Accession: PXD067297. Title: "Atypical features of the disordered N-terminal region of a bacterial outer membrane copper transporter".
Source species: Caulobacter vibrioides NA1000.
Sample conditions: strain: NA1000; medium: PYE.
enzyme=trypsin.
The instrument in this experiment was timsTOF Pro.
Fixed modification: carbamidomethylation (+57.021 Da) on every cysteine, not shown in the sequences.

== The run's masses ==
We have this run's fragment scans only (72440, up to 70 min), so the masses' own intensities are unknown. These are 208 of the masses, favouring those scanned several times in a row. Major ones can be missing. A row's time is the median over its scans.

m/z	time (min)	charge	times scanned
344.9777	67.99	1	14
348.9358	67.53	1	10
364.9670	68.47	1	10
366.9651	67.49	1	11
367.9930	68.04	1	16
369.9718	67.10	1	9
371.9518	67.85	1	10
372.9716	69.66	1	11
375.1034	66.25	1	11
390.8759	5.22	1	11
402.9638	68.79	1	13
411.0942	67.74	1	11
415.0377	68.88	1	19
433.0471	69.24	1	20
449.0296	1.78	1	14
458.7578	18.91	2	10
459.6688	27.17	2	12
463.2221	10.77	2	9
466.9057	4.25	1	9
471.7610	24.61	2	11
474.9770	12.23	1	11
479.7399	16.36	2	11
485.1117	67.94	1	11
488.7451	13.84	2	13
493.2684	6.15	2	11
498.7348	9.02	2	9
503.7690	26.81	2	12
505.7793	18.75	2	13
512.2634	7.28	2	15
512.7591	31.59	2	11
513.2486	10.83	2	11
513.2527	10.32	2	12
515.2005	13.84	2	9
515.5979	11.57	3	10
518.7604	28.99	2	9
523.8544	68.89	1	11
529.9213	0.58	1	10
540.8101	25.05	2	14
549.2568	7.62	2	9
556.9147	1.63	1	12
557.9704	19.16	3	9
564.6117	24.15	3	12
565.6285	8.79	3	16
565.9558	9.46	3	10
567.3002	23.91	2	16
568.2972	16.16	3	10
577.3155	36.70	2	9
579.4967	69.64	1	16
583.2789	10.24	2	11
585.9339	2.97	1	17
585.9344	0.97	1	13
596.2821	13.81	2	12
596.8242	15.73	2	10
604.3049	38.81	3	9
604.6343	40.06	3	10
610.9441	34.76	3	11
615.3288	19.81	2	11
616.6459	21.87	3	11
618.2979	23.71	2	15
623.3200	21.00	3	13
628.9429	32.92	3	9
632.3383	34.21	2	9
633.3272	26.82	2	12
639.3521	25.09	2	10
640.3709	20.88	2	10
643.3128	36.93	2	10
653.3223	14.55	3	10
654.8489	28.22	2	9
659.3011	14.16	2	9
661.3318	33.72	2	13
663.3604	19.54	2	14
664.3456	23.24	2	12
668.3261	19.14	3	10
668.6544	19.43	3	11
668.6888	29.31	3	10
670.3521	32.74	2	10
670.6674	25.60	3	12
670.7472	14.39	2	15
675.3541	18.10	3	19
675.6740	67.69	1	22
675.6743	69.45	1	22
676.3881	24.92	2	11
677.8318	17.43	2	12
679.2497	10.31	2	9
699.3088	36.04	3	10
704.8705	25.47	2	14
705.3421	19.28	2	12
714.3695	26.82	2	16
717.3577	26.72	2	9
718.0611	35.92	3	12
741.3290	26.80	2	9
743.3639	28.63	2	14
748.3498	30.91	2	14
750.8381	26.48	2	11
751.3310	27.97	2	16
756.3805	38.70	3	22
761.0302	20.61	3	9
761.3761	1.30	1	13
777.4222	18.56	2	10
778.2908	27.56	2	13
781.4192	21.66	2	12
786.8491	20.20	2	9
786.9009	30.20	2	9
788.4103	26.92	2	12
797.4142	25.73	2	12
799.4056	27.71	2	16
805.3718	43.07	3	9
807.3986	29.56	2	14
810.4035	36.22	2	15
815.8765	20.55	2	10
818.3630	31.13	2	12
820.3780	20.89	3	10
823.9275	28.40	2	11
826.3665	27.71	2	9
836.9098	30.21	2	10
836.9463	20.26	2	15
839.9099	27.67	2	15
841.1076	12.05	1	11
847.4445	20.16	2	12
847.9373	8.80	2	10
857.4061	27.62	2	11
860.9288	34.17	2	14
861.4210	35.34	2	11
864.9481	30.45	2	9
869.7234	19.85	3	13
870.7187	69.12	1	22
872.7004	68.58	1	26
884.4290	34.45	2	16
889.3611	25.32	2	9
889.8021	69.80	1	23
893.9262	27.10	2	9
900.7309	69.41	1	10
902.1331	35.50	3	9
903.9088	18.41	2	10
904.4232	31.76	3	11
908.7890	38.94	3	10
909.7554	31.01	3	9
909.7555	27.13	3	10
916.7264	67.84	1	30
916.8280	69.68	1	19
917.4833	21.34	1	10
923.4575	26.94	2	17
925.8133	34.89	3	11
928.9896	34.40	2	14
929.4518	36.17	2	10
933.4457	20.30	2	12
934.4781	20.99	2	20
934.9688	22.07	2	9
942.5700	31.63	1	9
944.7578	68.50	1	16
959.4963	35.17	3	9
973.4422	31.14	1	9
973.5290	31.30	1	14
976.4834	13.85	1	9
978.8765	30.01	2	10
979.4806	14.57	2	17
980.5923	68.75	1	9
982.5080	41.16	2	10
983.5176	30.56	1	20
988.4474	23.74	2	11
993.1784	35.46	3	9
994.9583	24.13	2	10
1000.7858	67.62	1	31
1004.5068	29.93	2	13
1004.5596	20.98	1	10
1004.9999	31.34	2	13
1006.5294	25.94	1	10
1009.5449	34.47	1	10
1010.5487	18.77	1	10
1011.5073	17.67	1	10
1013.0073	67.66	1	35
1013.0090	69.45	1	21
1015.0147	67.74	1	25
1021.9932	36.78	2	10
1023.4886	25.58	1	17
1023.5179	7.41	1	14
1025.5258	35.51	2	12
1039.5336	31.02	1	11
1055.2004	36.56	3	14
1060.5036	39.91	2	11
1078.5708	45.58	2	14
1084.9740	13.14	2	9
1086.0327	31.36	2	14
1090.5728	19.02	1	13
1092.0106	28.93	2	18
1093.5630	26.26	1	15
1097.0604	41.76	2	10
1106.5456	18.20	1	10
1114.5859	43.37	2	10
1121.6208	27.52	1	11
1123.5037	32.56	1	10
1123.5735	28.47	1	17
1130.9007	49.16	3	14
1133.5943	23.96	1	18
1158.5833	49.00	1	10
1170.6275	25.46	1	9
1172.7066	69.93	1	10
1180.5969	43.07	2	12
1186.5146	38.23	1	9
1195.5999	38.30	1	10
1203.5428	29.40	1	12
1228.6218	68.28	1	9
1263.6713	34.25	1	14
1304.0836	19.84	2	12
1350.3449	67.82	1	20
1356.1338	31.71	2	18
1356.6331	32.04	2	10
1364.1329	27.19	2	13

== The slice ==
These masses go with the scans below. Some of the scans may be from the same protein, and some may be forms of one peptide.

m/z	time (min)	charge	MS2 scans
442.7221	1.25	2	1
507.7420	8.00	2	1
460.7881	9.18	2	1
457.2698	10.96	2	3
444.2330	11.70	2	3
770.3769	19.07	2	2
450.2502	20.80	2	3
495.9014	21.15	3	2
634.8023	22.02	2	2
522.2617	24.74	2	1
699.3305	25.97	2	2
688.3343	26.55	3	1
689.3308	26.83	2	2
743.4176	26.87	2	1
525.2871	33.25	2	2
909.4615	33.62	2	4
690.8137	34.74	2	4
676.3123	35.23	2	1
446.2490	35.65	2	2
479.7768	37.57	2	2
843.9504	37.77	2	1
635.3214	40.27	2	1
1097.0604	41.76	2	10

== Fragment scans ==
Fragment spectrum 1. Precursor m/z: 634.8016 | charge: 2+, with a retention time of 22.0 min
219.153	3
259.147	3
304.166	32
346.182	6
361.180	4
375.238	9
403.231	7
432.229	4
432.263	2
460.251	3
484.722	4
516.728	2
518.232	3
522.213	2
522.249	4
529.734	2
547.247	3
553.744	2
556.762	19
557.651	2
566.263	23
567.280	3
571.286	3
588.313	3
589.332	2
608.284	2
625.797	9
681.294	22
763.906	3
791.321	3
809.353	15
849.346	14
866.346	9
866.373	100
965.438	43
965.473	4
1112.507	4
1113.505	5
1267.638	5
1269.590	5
Assignment: GVFVGQDGYGNR (99%)
Source protein: NADH dehydrogenase (CCNA_01964, A0A0H3C8M7)
Peak assignments: 346.18 -> y3 +GNR, 566.26 -> y5 +GY, 681.29 -> y6 +D, 809.35 -> y7 +Q, 866.37 -> y8 +G, 965.44 -> y9 +V, 1112.51 -> y10 +F, 556.76 -> y10²⁺, 304.17 -> b3 +GVF, 403.23 -> b4 +V, 460.25 -> b5 +G, 588.31 -> b6 +Q, 849.35 -> y8-NH3, 571.29 -> b6-NH3, 375.24 -> a4, 625.80 -> parent-H2O²⁺, 1113.51 -> y10 M+1

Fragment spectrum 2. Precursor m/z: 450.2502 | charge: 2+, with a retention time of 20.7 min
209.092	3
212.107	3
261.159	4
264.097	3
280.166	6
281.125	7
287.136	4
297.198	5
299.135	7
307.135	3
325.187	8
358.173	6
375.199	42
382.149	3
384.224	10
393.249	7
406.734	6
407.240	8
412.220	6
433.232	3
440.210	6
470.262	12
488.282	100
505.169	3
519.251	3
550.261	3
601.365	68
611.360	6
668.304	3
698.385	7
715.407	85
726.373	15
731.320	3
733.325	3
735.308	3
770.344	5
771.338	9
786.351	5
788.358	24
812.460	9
Assignment: SPNILAER (99%)
Source protein: Methyltransferase (CCNA_01748, A0A0H3C8W5)
Peak assignments: 375.20 -> y3 +AER, 488.28 -> y4 +L, 601.37 -> y5 +I, 715.41 -> y6 +N, 812.46 -> y7 +P, 406.73 -> y7²⁺, 299.14 -> b3 +SPN, 412.22 -> b4 +I, 287.14 -> y2-NH3, 358.17 -> y3-NH3, 698.39 -> y6-NH3, 281.13 -> b3-H2O, 384.22 -> a4, 325.19 -> int. PNI

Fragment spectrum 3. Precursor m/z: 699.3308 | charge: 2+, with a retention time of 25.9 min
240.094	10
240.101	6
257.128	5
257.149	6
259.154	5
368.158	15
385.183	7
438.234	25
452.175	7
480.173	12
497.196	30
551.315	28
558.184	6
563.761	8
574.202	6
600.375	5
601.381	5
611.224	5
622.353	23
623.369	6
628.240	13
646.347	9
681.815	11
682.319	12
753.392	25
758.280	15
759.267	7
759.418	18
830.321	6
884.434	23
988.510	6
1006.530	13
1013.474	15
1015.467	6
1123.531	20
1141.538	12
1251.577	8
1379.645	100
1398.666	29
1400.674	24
Assignment: QQQEMMALYQK (99%)
Source protein: Membrane protein insertase YidC (yidC, B8H1E8)
Peak assignments: 438.23 -> y3 +YQK, 551.32 -> y4 +L, 622.35 -> y5 +A, 753.39 -> y6 +M, 884.43 -> y7 +M, 1013.47 -> y8 +E, 1141.54 -> y9 +Q, 257.13 -> b2 +QQ, 385.18 -> b3 +Q, 1123.53 -> y9-H2O, 1251.58 -> y10-H2O, 240.10 -> b2-NH3, 368.16 -> b3-NH3, 497.20 -> b4-NH3, 628.24 -> b5-NH3, 759.27 -> b6-NH3, 830.32 -> b7-NH3

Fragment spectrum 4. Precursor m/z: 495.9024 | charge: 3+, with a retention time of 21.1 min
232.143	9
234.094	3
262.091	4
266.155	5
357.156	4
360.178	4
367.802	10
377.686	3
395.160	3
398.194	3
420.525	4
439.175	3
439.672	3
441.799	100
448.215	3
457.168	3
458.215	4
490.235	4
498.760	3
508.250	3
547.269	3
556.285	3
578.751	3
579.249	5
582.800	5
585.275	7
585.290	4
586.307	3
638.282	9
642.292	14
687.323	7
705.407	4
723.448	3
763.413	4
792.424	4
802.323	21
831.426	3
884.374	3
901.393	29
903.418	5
Assignment: PLTCIVCGHTDGR (99%)
Source protein: Methyltransferase (CCNA_01748, A0A0H3C8W5)
Peak assignments: 232.14 -> y2 +GR, 448.22 -> y4 +TD, 585.28 -> y5 +H, 642.29 -> y6 +G, 802.32 -> y7 +C, 901.39 -> y8 +V, 638.28 -> y11²⁺ +TCI, 884.37 -> y8-NH3, 578.75 -> y10-H2O²⁺, 579.25 -> y10-NH3²⁺, 490.24 -> parent-NH3³⁺

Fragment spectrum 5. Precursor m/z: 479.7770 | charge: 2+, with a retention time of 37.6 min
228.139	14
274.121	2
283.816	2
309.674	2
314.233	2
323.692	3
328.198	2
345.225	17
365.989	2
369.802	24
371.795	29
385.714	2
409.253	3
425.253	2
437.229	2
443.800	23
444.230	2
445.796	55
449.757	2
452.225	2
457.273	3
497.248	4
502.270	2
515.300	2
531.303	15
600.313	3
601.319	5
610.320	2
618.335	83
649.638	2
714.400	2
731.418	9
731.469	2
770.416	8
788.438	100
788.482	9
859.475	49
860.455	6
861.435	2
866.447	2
Assignment: VAGLSWLGR (99%)
Source protein: Methyltransferase (CCNA_01748, A0A0H3C8W5)
Peak assignments: 345.23 -> y3 +LGR, 531.30 -> y4 +W, 618.34 -> y5 +S, 309.67 -> y5²⁺, 731.42 -> y6 +L, 788.44 -> y7 +G, 859.48 -> y8 +A, 228.14 -> b3 +VAG, 328.20 -> y3-NH3, 601.32 -> y5-NH3, 714.40 -> y6-NH3, 770.42 -> y7-H2O, 385.71 -> y7-H2O²⁺, 274.12 -> int. SW

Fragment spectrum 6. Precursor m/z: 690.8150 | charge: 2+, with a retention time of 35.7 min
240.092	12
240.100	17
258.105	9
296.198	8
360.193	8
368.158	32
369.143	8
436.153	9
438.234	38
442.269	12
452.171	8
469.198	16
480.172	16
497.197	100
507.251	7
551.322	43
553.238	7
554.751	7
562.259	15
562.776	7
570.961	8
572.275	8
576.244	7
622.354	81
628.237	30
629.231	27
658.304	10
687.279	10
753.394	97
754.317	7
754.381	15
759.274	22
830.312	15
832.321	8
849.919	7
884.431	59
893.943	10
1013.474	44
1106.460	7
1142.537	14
Relative to scan 3, this peptide measures about 17.03 Da lighter. The peaks in common include that scan's y3, y4, y5, y6, y7 and y8. Shifted by that mass: that scan's b2 to 240.10, b3 to 368.16.
Assignment: [-17.0265]-QQQEMMALYQK (99%)
Source protein: Membrane protein insertase YidC (yidC, B8H1E8)
Peak assignments: 438.23 -> y3 +YQK, 551.32 -> y4 +L, 622.35 -> y5 +A, 753.39 -> y6 +M, 884.43 -> y7 +M, 1013.47 -> y8 +E, 240.10 -> b2 +[-17.0265]-QQ, 368.16 -> b3 +Q, 497.20 -> b4 +E, 628.24 -> b5 +M, 759.27 -> b6 +M, 830.31 -> b7 +A, 1106.46 -> b9 +LY, 562.26 -> y9-H2O²⁺, 480.17 -> b4-NH3

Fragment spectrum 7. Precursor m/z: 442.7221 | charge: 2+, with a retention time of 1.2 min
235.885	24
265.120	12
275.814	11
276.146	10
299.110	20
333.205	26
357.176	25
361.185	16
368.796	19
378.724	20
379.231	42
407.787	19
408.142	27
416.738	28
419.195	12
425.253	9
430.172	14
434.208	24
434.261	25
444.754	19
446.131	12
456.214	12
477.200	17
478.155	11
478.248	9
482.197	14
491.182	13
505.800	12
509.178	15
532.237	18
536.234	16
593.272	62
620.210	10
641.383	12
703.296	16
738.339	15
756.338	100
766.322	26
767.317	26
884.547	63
Assignment: KYDETTK (98%)
Source protein: Membrane protein insertase YidC (yidC, B8H1E8)
Peak assignments: 478.25 -> y4, 593.27 -> y5 +D, 756.34 -> y6 +Y, 536.23 -> b4, 434.21 -> parent-NH3²⁺, 408.14 -> int. YDE

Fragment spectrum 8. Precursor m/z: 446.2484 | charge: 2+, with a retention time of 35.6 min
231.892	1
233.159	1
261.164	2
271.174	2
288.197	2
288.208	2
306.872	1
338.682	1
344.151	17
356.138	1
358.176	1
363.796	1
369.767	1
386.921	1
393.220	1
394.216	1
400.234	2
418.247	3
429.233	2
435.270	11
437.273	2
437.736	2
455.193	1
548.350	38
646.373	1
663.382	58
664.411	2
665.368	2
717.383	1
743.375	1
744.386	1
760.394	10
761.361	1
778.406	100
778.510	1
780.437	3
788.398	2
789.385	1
Assignment: IDDLFLR (99%)
Source protein: Membrane protein insertase YidC (yidC, B8H1E8)
Peak assignments: 288.21 -> y2 +LR, 435.27 -> y3 +F, 548.35 -> y4 +L, 663.38 -> y5 +D, 778.41 -> y6 +D, 344.15 -> b3 +IDD, 717.38 -> b6 +LFL, 271.17 -> y2-NH3, 418.25 -> y3-NH3, 760.39 -> y6-H2O, 437.74 -> parent-NH3²⁺

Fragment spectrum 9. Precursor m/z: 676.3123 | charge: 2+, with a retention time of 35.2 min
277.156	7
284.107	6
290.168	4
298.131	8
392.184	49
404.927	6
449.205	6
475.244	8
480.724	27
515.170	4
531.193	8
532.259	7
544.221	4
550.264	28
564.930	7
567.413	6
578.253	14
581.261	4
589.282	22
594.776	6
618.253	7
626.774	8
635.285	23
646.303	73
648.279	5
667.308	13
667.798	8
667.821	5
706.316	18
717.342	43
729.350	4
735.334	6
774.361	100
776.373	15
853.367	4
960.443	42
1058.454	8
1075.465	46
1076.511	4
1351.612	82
Assignment: YLDWGAGGGWNR (99%)
Source protein: Methyltransferase (CCNA_01748, A0A0H3C8W5)
Peak assignments: 475.24 -> y3 +WNR, 532.26 -> y4 +G, 589.28 -> y5 +G, 646.30 -> y6 +G, 717.34 -> y7 +A, 774.36 -> y8 +G, 960.44 -> y9 +W, 480.72 -> y9²⁺, 1075.47 -> y10 +D, 594.78 -> y11²⁺ +L, 277.16 -> b2 +YL, 392.18 -> b3 +D, 578.25 -> b4 +W, 635.29 -> b5 +G, 706.32 -> b6 +A, 1058.45 -> y10-NH3, 550.26 -> a4, 667.31 -> parent-H2O²⁺, 667.80 -> parent-NH3²⁺, 1351.61 -> parent

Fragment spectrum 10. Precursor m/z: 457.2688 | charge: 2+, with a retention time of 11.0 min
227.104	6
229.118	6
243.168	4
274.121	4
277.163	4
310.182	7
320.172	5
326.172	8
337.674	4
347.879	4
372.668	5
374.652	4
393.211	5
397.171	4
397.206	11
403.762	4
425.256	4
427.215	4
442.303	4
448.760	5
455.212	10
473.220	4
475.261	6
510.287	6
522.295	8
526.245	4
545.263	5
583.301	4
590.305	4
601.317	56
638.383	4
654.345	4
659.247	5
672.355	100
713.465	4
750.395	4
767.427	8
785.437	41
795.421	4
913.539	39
Assignment: KIAPEVEK (99%)
Source protein: Membrane protein insertase YidC (yidC, B8H1E8)
Peak assignments: 601.32 -> y5, 672.36 -> y6 +A, 785.44 -> y7 +I, 638.38 -> b6, 767.43 -> b7 +E, 583.30 -> y5-H2O, 654.35 -> y6-H2O, 522.30 -> b5-NH3, 750.40 -> b7-NH3, 448.76 -> parent-NH3²⁺, 227.10 -> int. PE, 229.12 -> int. EV, 326.17 -> int. PEV, 397.21 -> int. APEV, 455.21 -> int. PEVE

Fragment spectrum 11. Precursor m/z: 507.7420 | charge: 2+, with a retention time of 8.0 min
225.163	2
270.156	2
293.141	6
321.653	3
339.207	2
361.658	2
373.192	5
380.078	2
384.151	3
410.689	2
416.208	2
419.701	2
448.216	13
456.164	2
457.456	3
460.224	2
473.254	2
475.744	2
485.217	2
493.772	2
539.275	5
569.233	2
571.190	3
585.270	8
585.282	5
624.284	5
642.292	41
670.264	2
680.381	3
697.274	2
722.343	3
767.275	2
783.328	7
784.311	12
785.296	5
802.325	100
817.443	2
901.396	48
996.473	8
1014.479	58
Compared with scan 4, this peptide measures about 471.22 Da lighter. Shared peaks include that scan's y4, y5, y6, y7 and y8.
Assignment: IVCGHTDGR (99%)
Source protein: Methyltransferase (CCNA_01748, A0A0H3C8W5)
Peak assignments: 448.22 -> y4, 585.27 -> y5 +H, 293.14 -> y5²⁺, 642.29 -> y6 +G, 321.65 -> y6²⁺, 802.33 -> y7 +C, 901.40 -> y8 +V, 373.19 -> b3 +IVC, 624.28 -> y6-H2O, 784.31 -> y7-H2O, 785.30 -> y7-NH3, 1014.48 -> parent, 456.16 -> int. CGHT

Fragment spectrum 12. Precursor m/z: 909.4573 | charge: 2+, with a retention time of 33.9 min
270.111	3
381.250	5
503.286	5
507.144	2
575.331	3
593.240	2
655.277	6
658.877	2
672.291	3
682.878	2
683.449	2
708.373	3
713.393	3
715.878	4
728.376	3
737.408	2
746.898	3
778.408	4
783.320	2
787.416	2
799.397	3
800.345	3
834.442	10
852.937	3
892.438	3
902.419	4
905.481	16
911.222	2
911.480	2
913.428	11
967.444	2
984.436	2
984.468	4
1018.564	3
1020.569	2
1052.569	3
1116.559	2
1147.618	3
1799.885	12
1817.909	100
Assignment: NN[+0.9840]GTNGLQLAPYATVQR (70%) or NNGTN[+0.9840]GLQLAPYATVQR (20%)
The peaks do not settle the modification site.
Source protein: Membrane protein insertase YidC (yidC, B8H1E8)
Peak assignments (first sequence): 503.29 -> y4, 737.41 -> y6 +YA, 834.44 -> y7 +P, 905.48 -> y8 +A, 1018.56 -> y9 +L, 658.88 -> y12²⁺ +GLQ, 715.88 -> y13²⁺ +N, 672.29 -> b7, 800.35 -> b8 +Q, 913.43 -> b9 +L, 984.47 -> b10 +A, 655.28 -> b7-NH3, 783.32 -> b8-NH3, 967.44 -> b10-NH3, 1817.91 -> parent

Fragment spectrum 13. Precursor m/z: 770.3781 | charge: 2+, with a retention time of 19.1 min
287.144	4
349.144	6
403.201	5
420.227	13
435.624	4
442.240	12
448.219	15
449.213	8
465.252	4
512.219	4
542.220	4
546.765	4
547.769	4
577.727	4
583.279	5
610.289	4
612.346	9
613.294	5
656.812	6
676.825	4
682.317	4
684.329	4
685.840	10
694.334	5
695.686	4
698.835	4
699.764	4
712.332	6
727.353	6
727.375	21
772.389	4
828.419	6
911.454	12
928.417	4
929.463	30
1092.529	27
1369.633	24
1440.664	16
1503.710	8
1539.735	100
Assignment: VAGGYYTTDGLSAHK (75%) or other (25%)
Peak assignments: 442.24 -> y4, 612.35 -> y6 +GL, 727.38 -> y7 +D, 828.42 -> y8 +T, 929.46 -> y9 +T, 1092.53 -> y10 +Y, 546.77 -> y10²⁺, 656.81 -> y12²⁺ +GY, 1369.63 -> y13 +G, 1440.66 -> y14 +A, 448.22 -> b5, 712.33 -> b7 +YT, 928.42 -> b9 +TD, 911.45 -> y9-H2O, 420.23 -> a5, 1539.74 -> parent

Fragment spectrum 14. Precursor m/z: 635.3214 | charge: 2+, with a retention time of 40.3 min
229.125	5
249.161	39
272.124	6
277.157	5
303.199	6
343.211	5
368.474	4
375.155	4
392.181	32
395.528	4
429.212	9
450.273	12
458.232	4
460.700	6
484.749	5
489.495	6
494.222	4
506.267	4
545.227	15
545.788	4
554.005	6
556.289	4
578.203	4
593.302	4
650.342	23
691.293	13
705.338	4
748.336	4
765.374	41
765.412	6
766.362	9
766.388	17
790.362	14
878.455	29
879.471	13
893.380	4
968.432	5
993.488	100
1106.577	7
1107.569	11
Assignment: YLDLDEAFVGK (99%)
Source protein: Methyltransferase (CCNA_01748, A0A0H3C8W5)
Peak assignments: 303.20 -> y3 +VGK, 450.27 -> y4 +F, 650.34 -> y6 +EA, 765.37 -> y7 +D, 878.46 -> y8 +L, 993.49 -> y9 +D, 1106.58 -> y10 +L, 277.16 -> b2 +YL, 392.18 -> b3 +D, 249.16 -> a2

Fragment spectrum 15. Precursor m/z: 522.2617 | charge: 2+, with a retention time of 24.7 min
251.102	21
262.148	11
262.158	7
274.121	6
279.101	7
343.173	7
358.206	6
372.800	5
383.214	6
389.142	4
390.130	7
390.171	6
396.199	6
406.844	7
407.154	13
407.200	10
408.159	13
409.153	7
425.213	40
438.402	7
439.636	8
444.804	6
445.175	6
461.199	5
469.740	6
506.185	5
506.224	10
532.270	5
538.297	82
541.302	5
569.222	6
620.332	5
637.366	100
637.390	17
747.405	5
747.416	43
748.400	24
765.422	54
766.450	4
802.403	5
Assignment: DYQVLYSR (99%)
Source protein: Methyltransferase (CCNA_01748, A0A0H3C8W5)
Peak assignments: 262.15 -> y2 +SR, 425.21 -> y3 +Y, 538.30 -> y4 +L, 637.37 -> y5 +V, 765.42 -> y6 +Q, 383.21 -> y6²⁺, 407.15 -> b3 +DYQ, 506.22 -> b4 +V, 407.20 -> y3-H2O, 620.33 -> y5-NH3, 747.42 -> y6-H2O, 748.40 -> y6-NH3, 389.14 -> b3-H2O, 390.13 -> b3-NH3, 251.10 -> a2

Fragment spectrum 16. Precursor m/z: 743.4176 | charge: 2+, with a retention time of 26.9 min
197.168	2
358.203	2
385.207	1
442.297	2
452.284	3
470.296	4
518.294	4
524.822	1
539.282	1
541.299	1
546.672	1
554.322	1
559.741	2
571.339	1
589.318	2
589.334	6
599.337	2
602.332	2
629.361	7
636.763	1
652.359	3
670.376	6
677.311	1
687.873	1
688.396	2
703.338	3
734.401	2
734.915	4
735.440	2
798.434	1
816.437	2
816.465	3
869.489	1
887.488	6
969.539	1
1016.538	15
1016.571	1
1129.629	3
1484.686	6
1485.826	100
Assignment: LDKLEAQVALTER (99%)
Source protein: Methyltransferase (CCNA_01748, A0A0H3C8W5)
Peak assignments: 518.29 -> y4, 589.33 -> y5 +A, 688.40 -> y6 +V, 816.47 -> y7 +Q, 887.49 -> y8 +A, 1016.54 -> y9 +E, 1129.63 -> y10 +L, 629.36 -> y11²⁺ +K, 470.30 -> b4, 599.34 -> b5 +E, 670.38 -> b6 +A, 798.43 -> b7 +Q, 869.49 -> y8-H2O, 452.28 -> b4-H2O, 652.36 -> b6-H2O, 734.40 -> parent-H2O²⁺, 734.92 -> parent-NH3²⁺, 1485.83 -> parent

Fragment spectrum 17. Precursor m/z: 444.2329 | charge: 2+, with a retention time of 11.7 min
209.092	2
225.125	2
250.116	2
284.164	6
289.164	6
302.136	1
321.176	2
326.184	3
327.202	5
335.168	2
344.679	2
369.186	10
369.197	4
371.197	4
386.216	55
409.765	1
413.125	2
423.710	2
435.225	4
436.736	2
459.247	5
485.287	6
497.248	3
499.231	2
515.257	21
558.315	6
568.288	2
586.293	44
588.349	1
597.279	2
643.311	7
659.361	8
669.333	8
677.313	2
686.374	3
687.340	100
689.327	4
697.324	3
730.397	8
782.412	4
Assignment: SLTAEPGGR (99%)
Source protein: Methyltransferase (CCNA_01748, A0A0H3C8W5)
Peak assignments: 289.16 -> y3 +GGR, 386.22 -> y4 +P, 515.26 -> y5 +E, 586.29 -> y6 +A, 687.34 -> y7 +T, 369.19 -> y4-NH3, 497.25 -> y5-H2O, 568.29 -> y6-H2O, 669.33 -> y7-H2O, 335.17 -> y7-H2O²⁺, 782.41 -> y8-H2O, 284.16 -> b3-H2O, 435.23 -> parent-H2O²⁺, 302.14 -> int. TAE
Likely interfering peptide: ASATVFHR [z=2] - 459.25 -> y3, 558.32 -> y4, 659.36 -> y5, 730.40 -> y6

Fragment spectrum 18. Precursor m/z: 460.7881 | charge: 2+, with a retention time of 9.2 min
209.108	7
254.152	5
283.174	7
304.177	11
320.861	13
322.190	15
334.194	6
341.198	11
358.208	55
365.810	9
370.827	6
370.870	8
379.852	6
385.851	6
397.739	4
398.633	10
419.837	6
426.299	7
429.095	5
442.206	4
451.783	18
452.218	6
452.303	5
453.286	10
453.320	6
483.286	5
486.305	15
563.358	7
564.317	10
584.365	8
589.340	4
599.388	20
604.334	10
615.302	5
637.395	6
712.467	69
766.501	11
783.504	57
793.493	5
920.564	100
Assignment: HALLKPGGK (99%)
Source protein: Methyltransferase (CCNA_01748, A0A0H3C8W5)
Peak assignments: 358.21 -> y4, 486.31 -> y5 +K, 599.39 -> y6 +L, 712.47 -> y7 +L, 783.50 -> y8 +A, 322.19 -> b3 +HAL, 563.36 -> b5 +LK, 304.18 -> b3-H2O, 451.78 -> parent-H2O²⁺, 920.56 -> parent

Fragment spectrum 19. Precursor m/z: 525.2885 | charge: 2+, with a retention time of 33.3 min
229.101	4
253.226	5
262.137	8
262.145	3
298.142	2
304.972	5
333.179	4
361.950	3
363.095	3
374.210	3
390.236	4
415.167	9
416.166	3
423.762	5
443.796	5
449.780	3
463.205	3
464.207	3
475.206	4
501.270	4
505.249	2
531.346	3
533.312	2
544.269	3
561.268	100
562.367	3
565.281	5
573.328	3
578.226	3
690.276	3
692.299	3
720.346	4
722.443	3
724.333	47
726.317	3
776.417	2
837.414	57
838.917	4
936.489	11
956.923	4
Assignment: LVLYPMADK (99%)
Source protein: Membrane protein insertase YidC (yidC, B8H1E8)
Peak assignments: 262.14 -> y2 +DK, 333.18 -> y3 +A, 561.27 -> y5 +PM, 724.33 -> y6 +Y, 837.41 -> y7 +L, 936.49 -> y8 +V, 229.10 -> int. PM, 505.25 -> int. LYPM

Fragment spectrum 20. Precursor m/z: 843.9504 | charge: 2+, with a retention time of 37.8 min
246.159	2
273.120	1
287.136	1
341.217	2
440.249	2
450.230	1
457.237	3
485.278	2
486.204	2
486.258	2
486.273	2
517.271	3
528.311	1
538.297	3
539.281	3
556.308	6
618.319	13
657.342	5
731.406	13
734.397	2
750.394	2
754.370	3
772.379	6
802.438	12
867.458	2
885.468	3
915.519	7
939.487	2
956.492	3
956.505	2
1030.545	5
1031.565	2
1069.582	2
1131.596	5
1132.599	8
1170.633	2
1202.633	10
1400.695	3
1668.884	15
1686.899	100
Assignment: LGVSQATDLALTEAAAR (99%)
Source protein: Methyltransferase (CCNA_01748, A0A0H3C8W5)
Peak assignments: 246.16 -> y2 +AR, 517.27 -> y5 +EAA, 618.32 -> y6 +T, 731.41 -> y7 +L, 802.44 -> y8 +A, 915.52 -> y9 +L, 1030.55 -> y10 +D, 1131.60 -> y11 +T, 1202.63 -> y12 +A, 485.28 -> b5, 556.31 -> b6 +A, 772.38 -> b8 +TD, 885.47 -> b9 +L, 956.51 -> b10 +A, 1069.58 -> b11 +L, 1170.63 -> b12 +T, 657.34 -> y13-NH3²⁺, 1400.70 -> y14-NH3, 750.39 -> y15-NH3²⁺, 538.30 -> b6-H2O, 539.28 -> b6-NH3, 754.37 -> b8-H2O, 867.46 -> b9-H2O, 939.49 -> b10-NH3, 528.31 -> a6, 1686.90 -> parent, 287.14 -> int. SQA

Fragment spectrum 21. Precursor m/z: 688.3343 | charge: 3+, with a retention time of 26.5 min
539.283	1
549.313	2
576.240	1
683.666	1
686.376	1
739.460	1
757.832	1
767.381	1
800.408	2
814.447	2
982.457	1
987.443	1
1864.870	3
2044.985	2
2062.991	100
Assignment: VVDSERDGEYINHVFQR (90%)
Source protein: Methyltransferase (CCNA_01748, A0A0H3C8W5)
Peak assignments: 549.31 -> y4, 686.38 -> y5 +H, 800.41 -> y6 +N, 767.38 -> y12²⁺, 1864.87 -> y15 +DSE, 982.46 -> y16²⁺ +V, 987.44 -> b9, 757.83 -> b13²⁺, 2062.99 -> parent

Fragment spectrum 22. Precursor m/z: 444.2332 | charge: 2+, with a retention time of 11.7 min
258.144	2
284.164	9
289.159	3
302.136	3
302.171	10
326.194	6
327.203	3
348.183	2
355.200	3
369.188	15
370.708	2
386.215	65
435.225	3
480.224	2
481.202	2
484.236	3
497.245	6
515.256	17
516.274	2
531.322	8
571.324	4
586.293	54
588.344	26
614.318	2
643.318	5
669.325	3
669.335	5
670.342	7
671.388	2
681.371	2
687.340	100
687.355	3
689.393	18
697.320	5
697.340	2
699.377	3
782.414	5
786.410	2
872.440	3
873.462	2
Same precursor as scan 17 and at about the same time. The peaks in common include scan 17's y3, y4, y5, y6 and y7.
Assignment: SLTAEPGGR (99%)
Source protein: Methyltransferase (CCNA_01748, A0A0H3C8W5)
Peak assignments: 289.16 -> y3 +GGR, 386.22 -> y4 +P, 515.26 -> y5 +E, 586.29 -> y6 +A, 687.34 -> y7 +T, 302.17 -> b3 +SLT, 369.19 -> y4-NH3, 497.25 -> y5-H2O, 669.34 -> y7-H2O, 782.41 -> y8-H2O, 355.20 -> b4-H2O, 484.24 -> b5-H2O, 435.23 -> parent-H2O²⁺, 302.14 -> int. TAE

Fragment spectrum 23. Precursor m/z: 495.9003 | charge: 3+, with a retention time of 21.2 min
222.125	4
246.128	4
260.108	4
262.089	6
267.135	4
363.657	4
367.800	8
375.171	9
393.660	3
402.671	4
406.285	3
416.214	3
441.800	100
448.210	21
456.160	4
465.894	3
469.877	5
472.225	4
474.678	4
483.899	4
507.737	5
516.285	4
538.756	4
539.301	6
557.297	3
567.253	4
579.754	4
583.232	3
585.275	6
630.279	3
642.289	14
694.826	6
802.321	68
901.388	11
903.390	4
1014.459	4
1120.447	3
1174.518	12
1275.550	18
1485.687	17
The same precursor as scan 4 and at about the same time. Shared peaks include scan 4's y4, y5, y6, y7 and y8.
Assignment: PLTCIVCGHTDGR (99%)
Source protein: Methyltransferase (CCNA_01748, A0A0H3C8W5)
Peak assignments: 448.21 -> y4, 585.28 -> y5 +H, 642.29 -> y6 +G, 802.32 -> y7 +C, 901.39 -> y8 +V, 1014.46 -> y9 +I, 507.74 -> y9²⁺, 1174.52 -> y10 +C, 1275.55 -> y11 +T, 694.83 -> y12²⁺ +L, 472.23 -> b4, 567.25 -> y5-H2O, 1485.69 -> parent, 456.16 -> int. CGHT

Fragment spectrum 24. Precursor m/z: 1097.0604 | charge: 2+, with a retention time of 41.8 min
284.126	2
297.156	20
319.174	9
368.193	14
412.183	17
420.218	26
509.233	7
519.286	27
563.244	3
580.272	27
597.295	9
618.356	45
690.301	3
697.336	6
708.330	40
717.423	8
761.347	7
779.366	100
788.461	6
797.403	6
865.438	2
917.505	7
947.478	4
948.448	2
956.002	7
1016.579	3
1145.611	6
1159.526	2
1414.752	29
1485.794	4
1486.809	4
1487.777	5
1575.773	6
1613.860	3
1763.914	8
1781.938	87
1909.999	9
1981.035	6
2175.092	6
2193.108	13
Assignment: no reliable match

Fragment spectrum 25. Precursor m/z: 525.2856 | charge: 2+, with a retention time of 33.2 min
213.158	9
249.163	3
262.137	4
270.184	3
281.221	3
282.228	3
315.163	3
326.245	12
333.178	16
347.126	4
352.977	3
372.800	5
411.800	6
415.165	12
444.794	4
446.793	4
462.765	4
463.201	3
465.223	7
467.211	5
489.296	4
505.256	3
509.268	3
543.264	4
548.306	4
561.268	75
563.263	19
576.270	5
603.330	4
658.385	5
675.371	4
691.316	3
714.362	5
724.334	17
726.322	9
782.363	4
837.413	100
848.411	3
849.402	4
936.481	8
Same precursor as scan 19 and at about the same time. Recurring here: scan 19's y2, y3, y5, y6, y7 and y8.
Assignment: LVLYPMADK (99%)
Source protein: Membrane protein insertase YidC (yidC, B8H1E8)
Peak assignments: 262.14 -> y2 +DK, 333.18 -> y3 +A, 561.27 -> y5 +PM, 724.33 -> y6 +Y, 837.41 -> y7 +L, 936.48 -> y8 +V, 213.16 -> b2 +LV, 326.25 -> b3 +L, 315.16 -> y3-H2O, 543.26 -> y5-H2O, 415.17 -> int. PMAD, 463.20 -> int. YPMA

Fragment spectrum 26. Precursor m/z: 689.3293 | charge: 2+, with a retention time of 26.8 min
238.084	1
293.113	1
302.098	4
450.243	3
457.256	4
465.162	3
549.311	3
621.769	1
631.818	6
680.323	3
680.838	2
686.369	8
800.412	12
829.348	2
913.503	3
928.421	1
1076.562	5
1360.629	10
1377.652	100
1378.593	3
Against scan 21, this peptide measures about 685.34 Da lighter. Shared peaks include that scan's y4, y5 and y6. Moved by the same mass: scan 21's b9 to 302.10 (b3 here).
Assignment: DGEYINHVFQR (99%)
Source protein: Methyltransferase (CCNA_01748, A0A0H3C8W5)
Peak assignments: 450.24 -> y3 +FQR, 549.31 -> y4 +V, 686.37 -> y5 +H, 800.41 -> y6 +N, 913.50 -> y7 +I, 457.26 -> y7²⁺, 1076.56 -> y8 +Y, 631.82 -> y10²⁺ +GE, 302.10 -> b3 +DGE, 465.16 -> b4 +Y, 829.35 -> b7 +INH, 928.42 -> b8 +V, 680.32 -> parent-H2O²⁺, 1377.65 -> parent

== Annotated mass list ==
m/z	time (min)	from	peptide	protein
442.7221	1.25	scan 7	KYDETTK	yidC
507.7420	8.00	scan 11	IVCGHTDGR	Methyltransferase (A0A0H3C8W5)
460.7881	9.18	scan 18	HALLKPGGK	Methyltransferase (A0A0H3C8W5)
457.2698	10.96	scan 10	KIAPEVEK	yidC
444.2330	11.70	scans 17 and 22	SLTAEPGGR	Methyltransferase (A0A0H3C8W5)
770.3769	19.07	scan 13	VAGGYYTTDGLSAHK (uncertain)	-
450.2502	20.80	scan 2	SPNILAER	Methyltransferase (A0A0H3C8W5)
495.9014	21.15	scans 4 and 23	PLTCIVCGHTDGR	Methyltransferase (A0A0H3C8W5)
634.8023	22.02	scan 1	GVFVGQDGYGNR	NADH dehydrogenase (A0A0H3C8M7)
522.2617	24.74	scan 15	DYQVLYSR	Methyltransferase (A0A0H3C8W5)
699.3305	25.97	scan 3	QQQEMMALYQK	yidC
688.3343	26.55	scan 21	VVDSERDGEYINHVFQR	Methyltransferase (A0A0H3C8W5)
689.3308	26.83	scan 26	DGEYINHVFQR	Methyltransferase (A0A0H3C8W5)
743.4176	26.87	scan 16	LDKLEAQVALTER	Methyltransferase (A0A0H3C8W5)
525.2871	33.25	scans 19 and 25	LVLYPMADK	yidC
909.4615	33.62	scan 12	NN[+0.9840]GTNGLQLAPYATVQR (site uncertain)	yidC
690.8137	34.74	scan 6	[-17.0265]-QQQEMMALYQK	yidC
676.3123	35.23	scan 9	YLDWGAGGGWNR	Methyltransferase (A0A0H3C8W5)
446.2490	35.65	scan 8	IDDLFLR	yidC
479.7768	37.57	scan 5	VAGLSWLGR	Methyltransferase (A0A0H3C8W5)
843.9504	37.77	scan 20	LGVSQATDLALTEAAAR	Methyltransferase (A0A0H3C8W5)
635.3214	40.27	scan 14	YLDLDEAFVGK	Methyltransferase (A0A0H3C8W5)
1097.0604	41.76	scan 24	unlabelled	-

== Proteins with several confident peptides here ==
- Scans 2, 4, 5, 9, 11, 14, 15, 16, 17, 18, 20, 21, 22, 23 and 26: 13 peptides of Methyltransferase (CCNA_01748, A0A0H3C8W5). These scans cover residues 11-36, 51-63, 85-97, 131-149, 165-185, 246-254, 280-287 and 292-308 of its 309 residues.
- Scans 3, 6, 7, 8, 10, 12, 19 and 25: 6 peptides of Membrane protein insertase YidC (yidC, B8H1E8). These scans cover residues 97-110, 195-211, 401-409, 419-426 and 438-448 of its 615 residues.